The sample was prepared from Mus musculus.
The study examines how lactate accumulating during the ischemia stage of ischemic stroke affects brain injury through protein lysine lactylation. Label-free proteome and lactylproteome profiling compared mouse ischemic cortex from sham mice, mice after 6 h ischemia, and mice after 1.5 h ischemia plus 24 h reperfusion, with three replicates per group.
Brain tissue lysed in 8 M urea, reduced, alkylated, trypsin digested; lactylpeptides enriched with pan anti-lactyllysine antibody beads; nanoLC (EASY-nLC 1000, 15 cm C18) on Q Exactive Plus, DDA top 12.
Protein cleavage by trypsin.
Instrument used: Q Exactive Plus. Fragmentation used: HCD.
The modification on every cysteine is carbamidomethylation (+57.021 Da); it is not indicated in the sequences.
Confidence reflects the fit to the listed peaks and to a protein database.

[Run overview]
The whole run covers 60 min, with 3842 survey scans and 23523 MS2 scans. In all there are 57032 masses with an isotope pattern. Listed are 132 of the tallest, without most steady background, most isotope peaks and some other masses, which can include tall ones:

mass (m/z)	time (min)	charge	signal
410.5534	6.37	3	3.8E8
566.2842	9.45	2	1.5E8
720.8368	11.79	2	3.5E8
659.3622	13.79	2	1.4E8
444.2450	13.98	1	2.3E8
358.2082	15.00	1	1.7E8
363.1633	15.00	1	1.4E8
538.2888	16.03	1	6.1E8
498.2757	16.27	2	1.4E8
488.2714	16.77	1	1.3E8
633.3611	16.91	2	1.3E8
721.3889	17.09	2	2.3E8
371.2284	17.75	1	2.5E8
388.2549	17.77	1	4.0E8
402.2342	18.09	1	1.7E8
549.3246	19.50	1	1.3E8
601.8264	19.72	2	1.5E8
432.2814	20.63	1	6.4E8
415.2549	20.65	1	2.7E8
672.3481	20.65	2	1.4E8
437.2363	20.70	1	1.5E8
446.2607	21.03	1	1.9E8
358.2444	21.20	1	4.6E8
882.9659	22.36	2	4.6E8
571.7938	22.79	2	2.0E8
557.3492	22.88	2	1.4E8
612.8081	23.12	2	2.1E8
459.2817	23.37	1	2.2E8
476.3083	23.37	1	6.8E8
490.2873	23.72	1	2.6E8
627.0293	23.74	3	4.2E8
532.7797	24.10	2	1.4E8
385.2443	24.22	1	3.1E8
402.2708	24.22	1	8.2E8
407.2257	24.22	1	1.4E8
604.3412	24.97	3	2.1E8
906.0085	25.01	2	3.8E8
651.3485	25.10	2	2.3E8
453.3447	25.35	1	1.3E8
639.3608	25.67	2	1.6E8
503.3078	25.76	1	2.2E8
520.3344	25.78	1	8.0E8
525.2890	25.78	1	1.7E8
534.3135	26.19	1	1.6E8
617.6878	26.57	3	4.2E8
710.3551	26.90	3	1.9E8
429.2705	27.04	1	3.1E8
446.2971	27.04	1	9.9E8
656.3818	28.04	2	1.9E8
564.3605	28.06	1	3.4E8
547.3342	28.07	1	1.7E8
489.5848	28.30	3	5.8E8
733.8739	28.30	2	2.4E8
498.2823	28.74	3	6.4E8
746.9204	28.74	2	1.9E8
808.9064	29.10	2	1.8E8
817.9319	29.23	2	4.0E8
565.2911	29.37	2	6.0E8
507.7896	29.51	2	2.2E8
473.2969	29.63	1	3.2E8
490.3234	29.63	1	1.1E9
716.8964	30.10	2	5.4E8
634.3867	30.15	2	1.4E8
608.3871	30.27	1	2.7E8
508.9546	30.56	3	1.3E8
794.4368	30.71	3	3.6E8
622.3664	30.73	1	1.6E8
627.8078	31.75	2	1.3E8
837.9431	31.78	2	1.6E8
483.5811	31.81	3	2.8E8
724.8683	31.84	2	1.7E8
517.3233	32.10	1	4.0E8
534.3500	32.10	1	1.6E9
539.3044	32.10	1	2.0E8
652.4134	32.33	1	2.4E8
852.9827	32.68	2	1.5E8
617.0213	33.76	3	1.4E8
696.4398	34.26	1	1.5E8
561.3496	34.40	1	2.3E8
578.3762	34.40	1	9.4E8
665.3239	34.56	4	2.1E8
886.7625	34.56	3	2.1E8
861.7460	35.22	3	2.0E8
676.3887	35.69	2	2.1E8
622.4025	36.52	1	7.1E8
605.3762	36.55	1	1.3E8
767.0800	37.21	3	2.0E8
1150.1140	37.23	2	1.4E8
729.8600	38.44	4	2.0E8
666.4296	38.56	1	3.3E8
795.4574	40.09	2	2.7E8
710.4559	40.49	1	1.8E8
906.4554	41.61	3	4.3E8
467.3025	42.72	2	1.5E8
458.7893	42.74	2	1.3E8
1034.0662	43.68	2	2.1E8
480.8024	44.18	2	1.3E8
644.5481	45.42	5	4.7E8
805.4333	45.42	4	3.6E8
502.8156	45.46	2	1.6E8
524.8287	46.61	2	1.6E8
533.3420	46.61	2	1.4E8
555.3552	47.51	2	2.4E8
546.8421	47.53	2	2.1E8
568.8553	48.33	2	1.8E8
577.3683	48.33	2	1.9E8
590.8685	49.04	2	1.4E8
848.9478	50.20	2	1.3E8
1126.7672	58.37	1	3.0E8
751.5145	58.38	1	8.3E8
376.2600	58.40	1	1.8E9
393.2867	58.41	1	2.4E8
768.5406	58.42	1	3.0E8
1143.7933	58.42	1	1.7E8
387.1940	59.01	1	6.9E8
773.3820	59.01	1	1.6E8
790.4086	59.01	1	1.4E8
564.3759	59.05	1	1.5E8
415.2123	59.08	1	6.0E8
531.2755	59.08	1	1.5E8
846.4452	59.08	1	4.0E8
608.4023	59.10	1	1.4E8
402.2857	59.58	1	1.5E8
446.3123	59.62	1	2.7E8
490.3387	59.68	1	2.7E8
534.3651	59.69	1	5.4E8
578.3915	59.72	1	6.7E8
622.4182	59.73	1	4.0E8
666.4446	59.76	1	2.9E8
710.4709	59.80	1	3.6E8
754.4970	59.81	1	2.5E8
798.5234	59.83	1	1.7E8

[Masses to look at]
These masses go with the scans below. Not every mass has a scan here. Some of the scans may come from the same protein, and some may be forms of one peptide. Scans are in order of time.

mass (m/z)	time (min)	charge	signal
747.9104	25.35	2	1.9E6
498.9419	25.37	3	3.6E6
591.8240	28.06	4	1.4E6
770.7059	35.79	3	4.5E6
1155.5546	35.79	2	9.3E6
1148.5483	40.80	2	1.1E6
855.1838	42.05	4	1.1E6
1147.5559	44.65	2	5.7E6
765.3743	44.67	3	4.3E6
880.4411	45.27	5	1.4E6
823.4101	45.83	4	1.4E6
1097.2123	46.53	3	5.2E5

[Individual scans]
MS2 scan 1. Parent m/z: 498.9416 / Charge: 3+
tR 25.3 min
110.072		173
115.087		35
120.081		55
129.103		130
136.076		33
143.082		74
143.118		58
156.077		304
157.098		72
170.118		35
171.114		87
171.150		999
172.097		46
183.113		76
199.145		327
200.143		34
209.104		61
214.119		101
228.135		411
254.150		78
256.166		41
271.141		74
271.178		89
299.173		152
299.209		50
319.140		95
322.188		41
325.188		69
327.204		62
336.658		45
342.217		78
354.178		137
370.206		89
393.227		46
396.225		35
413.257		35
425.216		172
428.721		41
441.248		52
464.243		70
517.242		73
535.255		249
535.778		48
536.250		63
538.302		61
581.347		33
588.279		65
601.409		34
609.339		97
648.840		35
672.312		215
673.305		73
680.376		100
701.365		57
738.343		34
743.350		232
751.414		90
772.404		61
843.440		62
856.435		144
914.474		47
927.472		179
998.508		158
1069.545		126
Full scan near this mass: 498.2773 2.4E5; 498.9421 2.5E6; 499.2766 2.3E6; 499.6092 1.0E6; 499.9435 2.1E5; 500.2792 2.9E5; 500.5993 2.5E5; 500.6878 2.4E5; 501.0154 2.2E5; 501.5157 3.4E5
Annotation: 171.150 -> a2; 228.135 -> int. VAG; 199.145 -> b2; 156.077 -> y1; 110.072 -> imm(H); 998.508 -> y8; 299.173 -> int. AGVA; 1069.545 -> y9; 319.140 -> y2; 327.204 -> b4; 299.209 -> a4; 648.840 -> y12²⁺; 136.076 -> imm(Y)
Best hit: VVAGVATALGHK[+72.0211]YH
Probability correct: 35%
Other possibilities: -
From: a variant or close relative of Beta-globin (Hbb-bs, A8DUK4), if the peptide is right

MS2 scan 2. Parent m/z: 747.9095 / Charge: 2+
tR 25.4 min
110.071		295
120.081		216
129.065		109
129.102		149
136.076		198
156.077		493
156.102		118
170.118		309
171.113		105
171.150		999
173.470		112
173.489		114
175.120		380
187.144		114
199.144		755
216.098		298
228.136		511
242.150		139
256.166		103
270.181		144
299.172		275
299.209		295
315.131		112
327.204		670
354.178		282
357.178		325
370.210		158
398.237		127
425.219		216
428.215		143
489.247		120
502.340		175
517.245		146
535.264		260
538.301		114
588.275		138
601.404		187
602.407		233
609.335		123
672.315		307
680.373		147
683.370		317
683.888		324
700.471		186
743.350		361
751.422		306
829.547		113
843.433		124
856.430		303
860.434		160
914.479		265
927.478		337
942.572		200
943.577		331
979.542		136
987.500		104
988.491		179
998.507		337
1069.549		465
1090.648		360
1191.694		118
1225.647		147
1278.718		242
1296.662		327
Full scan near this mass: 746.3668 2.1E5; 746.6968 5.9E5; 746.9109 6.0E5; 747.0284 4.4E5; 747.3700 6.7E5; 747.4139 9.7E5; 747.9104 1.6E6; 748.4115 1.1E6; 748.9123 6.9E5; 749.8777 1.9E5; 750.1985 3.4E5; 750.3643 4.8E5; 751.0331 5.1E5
Annotation: 171.150 -> a2; 199.144 -> b2; 327.204 -> b4; 228.136 -> int. VAG; 156.077 -> y1; 1069.549 -> y9; 998.507 -> y8; 1296.662 -> y12; 299.209 -> a4; 110.071 -> imm(H); 299.172 -> int. AGVA; 136.076 -> imm(Y); 1225.647 -> y11; 270.181 -> b3; 242.150 -> int. ALG
Best hit: VVAGVATALGHK[+72.0211]YH
Probability correct: 35%
Other possibilities: -
From: a variant or close relative of Beta-globin (Hbb-bs, A8DUK4), if the peptide is right

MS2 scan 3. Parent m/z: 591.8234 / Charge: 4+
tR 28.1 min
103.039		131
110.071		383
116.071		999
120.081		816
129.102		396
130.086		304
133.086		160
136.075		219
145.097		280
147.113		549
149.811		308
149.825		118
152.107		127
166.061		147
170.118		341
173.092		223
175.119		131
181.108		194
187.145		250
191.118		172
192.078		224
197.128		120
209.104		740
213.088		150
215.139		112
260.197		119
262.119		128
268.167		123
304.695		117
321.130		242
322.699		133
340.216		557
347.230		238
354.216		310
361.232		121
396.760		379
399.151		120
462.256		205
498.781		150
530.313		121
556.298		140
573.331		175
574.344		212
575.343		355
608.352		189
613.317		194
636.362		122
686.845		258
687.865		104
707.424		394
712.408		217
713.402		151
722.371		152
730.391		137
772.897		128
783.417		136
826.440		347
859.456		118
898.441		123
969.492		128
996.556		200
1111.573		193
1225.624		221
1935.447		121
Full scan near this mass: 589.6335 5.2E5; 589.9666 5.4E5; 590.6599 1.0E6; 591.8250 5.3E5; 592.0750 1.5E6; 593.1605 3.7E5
Annotation: 120.081 -> imm(F); 209.104 -> b2; 147.113 -> y1; 129.102 -> y1-H2O; 707.424 -> b6; 110.071 -> imm(H); 575.343 -> y5; 826.440 -> y7; 354.216 -> b6²⁺; 130.086 -> y1-NH3; 145.097 -> int. TA-CO; 686.845 -> y12²⁺; 187.145 -> int. IT-CO; 347.230 -> y3; 173.092 -> int. TA; 1225.624 -> y11; 712.408 -> y6; 462.256 -> y4; 996.556 -> y9; 181.108 -> a2; 613.317 -> y11²⁺; 1111.573 -> y10; 608.352 -> b5; 722.371 -> y13²⁺; 498.781 -> y9²⁺; 556.298 -> y10²⁺; 772.897 -> y14²⁺; 262.119 -> int. FN; 197.128 -> int. IT-H2O; 260.197 -> y2; 215.139 -> int. IT
Best hit: AHGKK[+86.0368]VITAFNDGLNHLDSLK
Probability correct: 65%
Other possibilities: AHGK[+86.0368]KVITAFNDGLNHLDSLK (confidence 25%)
From: Beta-globin (Hbb-bs, A8DUK4)

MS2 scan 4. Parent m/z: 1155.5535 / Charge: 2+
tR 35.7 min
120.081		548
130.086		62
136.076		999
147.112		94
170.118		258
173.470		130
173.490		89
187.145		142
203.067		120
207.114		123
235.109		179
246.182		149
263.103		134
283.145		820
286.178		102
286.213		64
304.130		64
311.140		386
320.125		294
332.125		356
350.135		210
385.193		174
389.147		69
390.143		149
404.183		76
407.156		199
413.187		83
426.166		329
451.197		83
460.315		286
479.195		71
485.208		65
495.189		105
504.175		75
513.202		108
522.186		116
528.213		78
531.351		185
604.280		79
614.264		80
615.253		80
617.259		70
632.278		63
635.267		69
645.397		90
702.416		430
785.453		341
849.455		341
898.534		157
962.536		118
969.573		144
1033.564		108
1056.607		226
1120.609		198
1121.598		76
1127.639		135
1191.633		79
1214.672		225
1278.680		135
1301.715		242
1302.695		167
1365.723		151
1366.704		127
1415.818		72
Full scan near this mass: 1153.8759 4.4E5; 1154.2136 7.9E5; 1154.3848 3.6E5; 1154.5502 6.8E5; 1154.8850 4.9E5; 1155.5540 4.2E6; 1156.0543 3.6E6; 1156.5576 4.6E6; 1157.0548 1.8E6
Annotation: 136.076 -> imm(Y); 283.145 -> a2; 120.081 -> imm(F); 702.416 -> y6; 311.140 -> b2; 332.125 -> int. FDS-H2O; 849.455 -> y7; 785.453 -> y7-CH4SO; 426.166 -> b3; 320.125 -> int. FGD; 460.315 -> y3; 1301.715 -> y13-CH4SO; 1056.607 -> y10-CH4SO; 1214.672 -> y12-CH4SO; 350.135 -> int. FDS; 407.156 -> int. DSFG; 1120.609 -> y10; 531.351 -> y4; 235.109 -> int. SF; 898.534 -> y8-CH4SO; 1365.723 -> y13; 390.143 -> int. M[+15.9949]GNA; 246.182 -> y2; 969.573 -> y9-CH4SO; 1127.639 -> y11-CH4SO; 1278.680 -> y12; 263.103 -> int. FD; 207.114 -> int. SF-CO; 203.067 -> int. DS; 962.536 -> y8; 513.202 -> b4; 1033.564 -> y9; 495.189 -> b4-H2O; 286.178 -> int. AK[+86.0368]; 147.112 -> y1; 645.397 -> y5; 1191.633 -> y11; 485.208 -> a4; 130.086 -> y1-NH3
Best hit: YFDSFGDLSSASAIM[+15.9949]GNAK[+86.0368]VK
Probability correct: 90%
Other possibilities: -
From: Beta-globin (Hbb-bs, A8DUK4)

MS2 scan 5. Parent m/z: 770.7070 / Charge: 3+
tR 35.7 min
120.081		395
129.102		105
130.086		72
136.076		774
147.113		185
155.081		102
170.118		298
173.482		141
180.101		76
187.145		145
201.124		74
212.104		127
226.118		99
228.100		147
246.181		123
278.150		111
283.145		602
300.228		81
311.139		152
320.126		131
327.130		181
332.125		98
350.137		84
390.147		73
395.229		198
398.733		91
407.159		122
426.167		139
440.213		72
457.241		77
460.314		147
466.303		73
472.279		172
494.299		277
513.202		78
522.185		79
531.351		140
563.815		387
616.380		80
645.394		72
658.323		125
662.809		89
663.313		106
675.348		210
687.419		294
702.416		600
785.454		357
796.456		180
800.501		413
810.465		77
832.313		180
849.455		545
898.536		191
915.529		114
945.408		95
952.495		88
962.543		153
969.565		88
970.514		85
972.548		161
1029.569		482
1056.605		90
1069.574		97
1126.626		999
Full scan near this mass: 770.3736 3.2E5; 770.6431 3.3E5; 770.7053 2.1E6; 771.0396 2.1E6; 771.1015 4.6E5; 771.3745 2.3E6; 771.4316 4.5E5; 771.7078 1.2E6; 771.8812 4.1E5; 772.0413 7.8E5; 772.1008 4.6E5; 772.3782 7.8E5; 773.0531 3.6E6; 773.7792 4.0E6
The same neutral mass as scan 4, at another charge and at about the same time. Shared peaks include that scan's y1, y2, y3, y4, y5, y6, y7 and y8.
Annotation: 136.076 -> imm(Y); 283.145 -> a2; 702.416 -> y6; 849.455 -> y7; 120.081 -> imm(F); 785.454 -> y7-CH4SO; 898.536 -> y8-CH4SO; 147.113 -> y1; 832.313 -> b7; 962.543 -> y8; 311.139 -> b2; 460.314 -> y3; 531.351 -> y4; 426.167 -> b3; 320.126 -> int. FGD; 246.181 -> y2; 407.159 -> int. DSFG; 129.102 -> y1-H2O; 332.125 -> int. FDS-H2O; 945.408 -> b8; 1056.605 -> y10-CH4SO; 350.137 -> int. FDS; 513.202 -> b4; 457.241 -> int. GNAK[+86.0368]; 390.147 -> int. M[+15.9949]GNA; 130.086 -> y1-NH3; 645.394 -> y5
Best hit: YFDSFGDLSSASAIM[+15.9949]GNAK[+86.0368]VK
Probability correct: 90%
Other possibilities: -
From: Beta-globin (Hbb-bs, A8DUK4)

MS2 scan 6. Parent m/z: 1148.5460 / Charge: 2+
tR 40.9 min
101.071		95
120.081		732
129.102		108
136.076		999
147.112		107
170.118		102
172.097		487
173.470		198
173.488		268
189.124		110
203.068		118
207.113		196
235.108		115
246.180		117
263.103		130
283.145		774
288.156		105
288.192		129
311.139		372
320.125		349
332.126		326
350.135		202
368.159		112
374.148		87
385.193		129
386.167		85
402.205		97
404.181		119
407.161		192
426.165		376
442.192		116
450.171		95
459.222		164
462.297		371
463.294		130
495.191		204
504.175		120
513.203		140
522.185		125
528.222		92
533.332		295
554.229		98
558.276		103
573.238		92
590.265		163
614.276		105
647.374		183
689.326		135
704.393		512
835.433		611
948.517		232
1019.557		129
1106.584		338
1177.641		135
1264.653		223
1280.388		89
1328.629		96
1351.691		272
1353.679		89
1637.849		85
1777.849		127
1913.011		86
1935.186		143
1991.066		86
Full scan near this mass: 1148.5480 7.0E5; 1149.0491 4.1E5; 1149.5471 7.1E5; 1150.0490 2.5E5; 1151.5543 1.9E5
Against scan 4, the neutral mass is about 14.01 Da lighter. The peaks in common include scan 4's b2, b3, b4, y1 and y2. Shifted by that mass: that scan's y7 to 835.433, y8 to 948.517, y9 to 1019.557, y10 to 1106.584, y11 to 1177.641.
Annotation: 136.076 -> imm(Y); 283.145 -> a2; 120.081 -> imm(F); 835.433 -> y7; 426.165 -> b3; 311.139 -> b2; 320.125 -> int. FGD; 1106.584 -> y10; 332.126 -> int. FDS-H2O; 1351.691 -> y13; 948.517 -> y8; 1264.653 -> y12; 495.191 -> b4-H2O; 350.135 -> int. FDS; 207.113 -> int. SF-CO; 513.203 -> b4; 1177.641 -> y11; 263.103 -> int. FD; 1019.557 -> y9; 203.068 -> int. DS; 246.180 -> y2; 235.108 -> int. SF; 129.102 -> y1-H2O; 147.112 -> y1; 288.156 -> int. LSS
Best hit: YFDSFGDLSSASAIM[+15.9949]GNAK[+72.0211]VK
Probability correct: 85%
Other possibilities: -
From: Beta-globin (Hbb-bs, A8DUK4)

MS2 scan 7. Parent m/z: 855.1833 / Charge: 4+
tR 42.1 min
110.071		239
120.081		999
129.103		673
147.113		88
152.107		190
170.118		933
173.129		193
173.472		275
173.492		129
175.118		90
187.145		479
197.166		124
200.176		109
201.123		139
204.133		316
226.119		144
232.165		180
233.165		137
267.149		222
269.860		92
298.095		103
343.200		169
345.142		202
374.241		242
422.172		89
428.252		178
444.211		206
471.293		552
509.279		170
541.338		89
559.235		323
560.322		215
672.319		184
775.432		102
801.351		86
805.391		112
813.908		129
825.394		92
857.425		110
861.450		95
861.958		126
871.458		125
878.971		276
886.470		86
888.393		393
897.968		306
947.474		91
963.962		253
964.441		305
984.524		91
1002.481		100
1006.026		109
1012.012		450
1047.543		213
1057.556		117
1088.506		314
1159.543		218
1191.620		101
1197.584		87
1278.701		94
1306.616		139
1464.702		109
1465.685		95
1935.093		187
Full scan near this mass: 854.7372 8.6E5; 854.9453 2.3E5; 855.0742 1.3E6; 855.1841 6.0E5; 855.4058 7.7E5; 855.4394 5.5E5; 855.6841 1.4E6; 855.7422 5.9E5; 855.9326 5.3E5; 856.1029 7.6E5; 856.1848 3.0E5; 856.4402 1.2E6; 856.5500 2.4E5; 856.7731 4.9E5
Annotation: 120.081 -> imm(F); 129.103 -> y1-H2O; 888.393 -> y7; 559.235 -> y4; 1088.506 -> y9; 110.071 -> imm(H); 1159.543 -> y10; 1047.543 -> b19-H2O²⁺; 672.319 -> y5; 1306.616 -> y11; 1057.556 -> b10-NH3; 1006.026 -> b18²⁺; 200.176 -> a2; 1464.702 -> y13; 775.432 -> b7; 422.172 -> y3; 147.113 -> y1; 886.470 -> b8-H2O; 801.351 -> y6
Best hit: KVITAFN[+0.9840]EGLNHLDSLK[+72.0211]GTFASLSELHCDK
Probability correct: 35%
Other possibilities: -
From: a variant or close relative of Beta-globin (Hbb-bs, A8DUK4), if the peptide is right

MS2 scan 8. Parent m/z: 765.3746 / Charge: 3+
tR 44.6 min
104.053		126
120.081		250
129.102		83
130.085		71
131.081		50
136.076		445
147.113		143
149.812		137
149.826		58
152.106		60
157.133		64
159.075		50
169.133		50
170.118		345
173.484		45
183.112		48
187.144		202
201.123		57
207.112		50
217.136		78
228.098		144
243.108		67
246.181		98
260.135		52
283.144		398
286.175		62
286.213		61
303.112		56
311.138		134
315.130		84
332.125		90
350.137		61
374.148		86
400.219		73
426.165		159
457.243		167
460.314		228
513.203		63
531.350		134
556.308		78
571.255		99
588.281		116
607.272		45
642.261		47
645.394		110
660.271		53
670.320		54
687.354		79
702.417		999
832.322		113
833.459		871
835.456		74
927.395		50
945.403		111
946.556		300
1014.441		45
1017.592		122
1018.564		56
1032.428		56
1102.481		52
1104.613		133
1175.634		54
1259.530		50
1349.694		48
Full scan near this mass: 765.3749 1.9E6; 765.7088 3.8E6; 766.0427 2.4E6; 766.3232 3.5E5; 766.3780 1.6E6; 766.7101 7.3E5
Against scan 4, the neutral mass is about 15.99 Da lighter. The peaks in common include that scan's b3, b4, y1, y2, y3, y4, y5 and y6. Shifted by that mass: scan 4's y7 to 833.459, y8 to 946.556, y9 to 1017.592, y10 to 1104.613, y11 to 1175.634.
Annotation: 702.417 -> y6; 833.459 -> y7; 136.076 -> imm(Y); 283.144 -> a2; 946.556 -> y8; 120.081 -> imm(F); 460.314 -> y3; 457.243 -> int. GNAK[+86.0368]; 426.165 -> b3; 147.113 -> y1; 311.138 -> b2; 531.350 -> y4; 1104.613 -> y10; 104.053 -> imm(M); 1017.592 -> y9; 832.322 -> b7; 945.403 -> b8; 645.394 -> y5; 246.181 -> y2; 332.125 -> int. FDS-H2O; 374.148 -> int. MGNA; 129.102 -> y1-H2O; 400.219 -> int. NAK[+86.0368]; 130.085 -> y1-NH3; 243.108 -> int. GNA; 513.203 -> b4; 286.175 -> int. AK[+86.0368]; 350.137 -> int. FDS; 201.123 -> int. LS; 303.112 -> int. MGN; 1032.428 -> b9; 1175.634 -> y11; 660.271 -> b5; 927.395 -> b8-H2O; 1259.530 -> b12-H2O; 159.075 -> int. SA; 131.081 -> int. SA-CO; 183.112 -> int. LS-H2O; 1349.694 -> y13; 642.261 -> b5-H2O
Best hit: YFDSFGDLSSASAIMGNAK[+86.0368]VK
Probability correct: 90%
Other possibilities: -
From: Beta-globin (Hbb-bs, A8DUK4)

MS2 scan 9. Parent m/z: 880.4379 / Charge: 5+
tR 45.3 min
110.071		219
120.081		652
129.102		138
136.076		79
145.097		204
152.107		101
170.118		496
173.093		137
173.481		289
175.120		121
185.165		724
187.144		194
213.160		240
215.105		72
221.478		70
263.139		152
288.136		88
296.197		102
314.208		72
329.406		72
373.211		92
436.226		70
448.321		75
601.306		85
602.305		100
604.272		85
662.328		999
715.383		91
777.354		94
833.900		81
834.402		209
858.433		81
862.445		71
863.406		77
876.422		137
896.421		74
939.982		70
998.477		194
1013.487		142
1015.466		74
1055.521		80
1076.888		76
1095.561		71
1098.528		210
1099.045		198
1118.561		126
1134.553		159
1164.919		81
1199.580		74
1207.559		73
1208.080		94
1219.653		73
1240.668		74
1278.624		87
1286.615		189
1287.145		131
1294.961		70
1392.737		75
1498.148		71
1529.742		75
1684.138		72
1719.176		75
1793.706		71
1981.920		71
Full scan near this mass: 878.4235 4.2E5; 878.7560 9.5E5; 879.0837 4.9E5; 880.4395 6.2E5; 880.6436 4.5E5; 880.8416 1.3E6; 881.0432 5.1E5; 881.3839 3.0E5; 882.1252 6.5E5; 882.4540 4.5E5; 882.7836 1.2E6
Annotation: 662.328 -> y5; 185.165 -> a2; 120.081 -> imm(F); 213.160 -> b2; 110.071 -> imm(H); 1098.528 -> y18²⁺; 834.402 -> y13²⁺+i; 145.097 -> int. TA-CO; 998.477 -> y16²⁺; 1286.615 -> y22²⁺; 1013.487 -> y8; 173.093 -> int. TA; 876.422 -> y7; 175.120 -> y1; 296.197 -> b3-H2O; 777.354 -> y6; 833.900 -> y13²⁺; 1529.742 -> y12; 314.208 -> b3; 215.105 -> int. VD; 436.226 -> y3
Best hit: VITAFN[+0.9840]EGLNHLDSLK[+72.0211]GTFASLSELHCDKLHVDPENFR with an M+1 precursor
Probability correct: 20%
Other possibilities: VITAFNEGLN[+0.9840]HLDSLK[+72.0211]GTFASLSELHCDKLHVDPENFR with an M+1 precursor (confidence 20%)
From: a variant or close relative of Beta-globin (Hbb-bs, A8DUK4), if the peptide is right

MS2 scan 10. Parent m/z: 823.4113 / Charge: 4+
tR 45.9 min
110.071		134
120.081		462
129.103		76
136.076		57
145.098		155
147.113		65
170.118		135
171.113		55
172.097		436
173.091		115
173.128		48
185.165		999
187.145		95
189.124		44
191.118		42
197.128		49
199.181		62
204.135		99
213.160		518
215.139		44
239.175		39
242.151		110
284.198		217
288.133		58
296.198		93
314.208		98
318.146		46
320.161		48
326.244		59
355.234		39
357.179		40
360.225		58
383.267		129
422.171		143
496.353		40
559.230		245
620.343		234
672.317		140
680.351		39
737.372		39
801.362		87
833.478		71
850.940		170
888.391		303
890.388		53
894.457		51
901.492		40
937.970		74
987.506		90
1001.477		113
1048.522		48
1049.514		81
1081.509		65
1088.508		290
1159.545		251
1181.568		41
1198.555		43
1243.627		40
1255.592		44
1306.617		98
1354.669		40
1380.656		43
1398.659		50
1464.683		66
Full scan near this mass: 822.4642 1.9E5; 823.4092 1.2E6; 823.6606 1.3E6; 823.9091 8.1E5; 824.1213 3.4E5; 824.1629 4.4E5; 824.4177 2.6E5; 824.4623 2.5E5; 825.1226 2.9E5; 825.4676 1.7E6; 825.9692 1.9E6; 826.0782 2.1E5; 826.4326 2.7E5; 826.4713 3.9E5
Annotation: 185.165 -> a2; 213.160 -> b2; 120.081 -> imm(F); 888.391 -> y7; 1088.508 -> y9; 1159.545 -> y10; 559.230 -> y4; 145.098 -> int. TA-CO; 422.171 -> y3; 672.317 -> y5; 110.071 -> imm(H); 173.091 -> int. TA; 1001.477 -> y8; 1306.617 -> y11; 314.208 -> b3; 187.145 -> int. IT-CO; 296.198 -> b3-H2O; 801.362 -> y6; 129.103 -> y1-H2O; 1464.683 -> y13; 147.113 -> y1; 171.113 -> int. GL; 197.128 -> int. IT-H2O; 320.161 -> int. TAF; 215.139 -> int. IT
Best hit: VITAFN[+0.9840]EGLNHLDSLK[+72.0211]GTFASLSELHCDK with an M+1 precursor
Probability correct: 20%
Other possibilities: VITAFNEGLN[+0.9840]HLDSLK[+72.0211]GTFASLSELHCDK with an M+1 precursor (confidence 15%)
From: a variant or close relative of Beta-globin (Hbb-bs, A8DUK4), if the peptide is right

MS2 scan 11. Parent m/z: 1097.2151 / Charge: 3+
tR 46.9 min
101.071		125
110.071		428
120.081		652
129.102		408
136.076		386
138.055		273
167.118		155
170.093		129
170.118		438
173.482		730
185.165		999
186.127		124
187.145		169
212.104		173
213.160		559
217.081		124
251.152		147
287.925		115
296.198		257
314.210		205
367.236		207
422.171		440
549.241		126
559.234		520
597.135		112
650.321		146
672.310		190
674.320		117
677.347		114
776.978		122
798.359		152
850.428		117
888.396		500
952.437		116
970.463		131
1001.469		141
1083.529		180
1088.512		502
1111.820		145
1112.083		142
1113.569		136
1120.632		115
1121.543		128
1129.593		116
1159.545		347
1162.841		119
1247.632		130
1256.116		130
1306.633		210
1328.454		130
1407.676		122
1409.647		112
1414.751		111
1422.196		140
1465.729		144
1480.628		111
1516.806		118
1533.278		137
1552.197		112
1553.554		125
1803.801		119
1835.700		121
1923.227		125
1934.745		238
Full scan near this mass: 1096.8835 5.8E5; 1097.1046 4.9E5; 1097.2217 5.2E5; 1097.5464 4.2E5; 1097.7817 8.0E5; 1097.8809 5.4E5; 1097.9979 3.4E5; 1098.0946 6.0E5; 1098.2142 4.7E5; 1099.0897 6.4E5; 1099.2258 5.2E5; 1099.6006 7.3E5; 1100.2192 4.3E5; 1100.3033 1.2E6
Annotation: 185.165 -> a2; 120.081 -> imm(F); 213.160 -> b2; 559.234 -> y4; 1088.512 -> y9; 888.396 -> y7; 422.171 -> y3; 110.071 -> imm(H); 129.102 -> y1-H2O; 1159.545 -> y10; 296.198 -> b3-H2O; 1306.633 -> y11; 367.236 -> b4-H2O; 314.210 -> b3; 672.310 -> y5; 251.152 -> int. HL; 1001.469 -> y8; 1407.676 -> y12
Best hit: VITAFNEGLNHLDSLK[+72.0211]GTFASLSELHCDK with an M+1 precursor
Probability correct: 35%
Other possibilities: -
From: a variant or close relative of Beta-globin (Hbb-bs, A8DUK4), if the peptide is right

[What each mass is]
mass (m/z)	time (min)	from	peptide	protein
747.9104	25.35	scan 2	VVAGVATALGHK[+72.0211]YH (only a guess)	a variant or close relative of Hbb-bs, if the peptide is right
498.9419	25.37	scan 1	VVAGVATALGHK[+72.0211]YH (only a guess)	a variant or close relative of Hbb-bs, if the peptide is right
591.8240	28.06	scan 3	AHGKK[+86.0368]VITAFNDGLNHLDSLK (site uncertain)	Hbb-bs
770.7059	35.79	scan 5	YFDSFGDLSSASAIM[+15.9949]GNAK[+86.0368]VK	Hbb-bs
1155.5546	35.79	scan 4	YFDSFGDLSSASAIM[+15.9949]GNAK[+86.0368]VK	Hbb-bs
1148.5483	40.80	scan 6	YFDSFGDLSSASAIM[+15.9949]GNAK[+72.0211]VK	Hbb-bs
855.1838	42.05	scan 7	KVITAFN[+0.9840]EGLNHLDSLK[+72.0211]GTFASLSELHCDK (only a guess)	a variant or close relative of Hbb-bs, if the peptide is right
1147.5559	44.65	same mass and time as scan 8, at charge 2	YFDSFGDLSSASAIMGNAK[+86.0368]VK	Hbb-bs
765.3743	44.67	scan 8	YFDSFGDLSSASAIMGNAK[+86.0368]VK	Hbb-bs
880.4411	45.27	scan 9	VITAFN[+0.9840]EGLNHLDSLK[+72.0211]GTFASLSELHCDKLHVDPENFR with an M+1 precursor (only a guess)	a variant or close relative of Hbb-bs, if the peptide is right
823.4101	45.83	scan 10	VITAFN[+0.9840]EGLNHLDSLK[+72.0211]GTFASLSELHCDK with an M+1 precursor (only a guess)	a variant or close relative of Hbb-bs, if the peptide is right
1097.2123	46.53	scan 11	VITAFNEGLNHLDSLK[+72.0211]GTFASLSELHCDK with an M+1 precursor (only a guess)	a variant or close relative of Hbb-bs, if the peptide is right

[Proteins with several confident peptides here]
- Scans 3, 4, 5, 6 and 8: 2 peptides of Beta-globin (Hbb-bs, A8DUK4). These scans cover residues 42-83 of its 147 residues. Scans 1, 2, 7, 9, 10 and 11 may belong here too.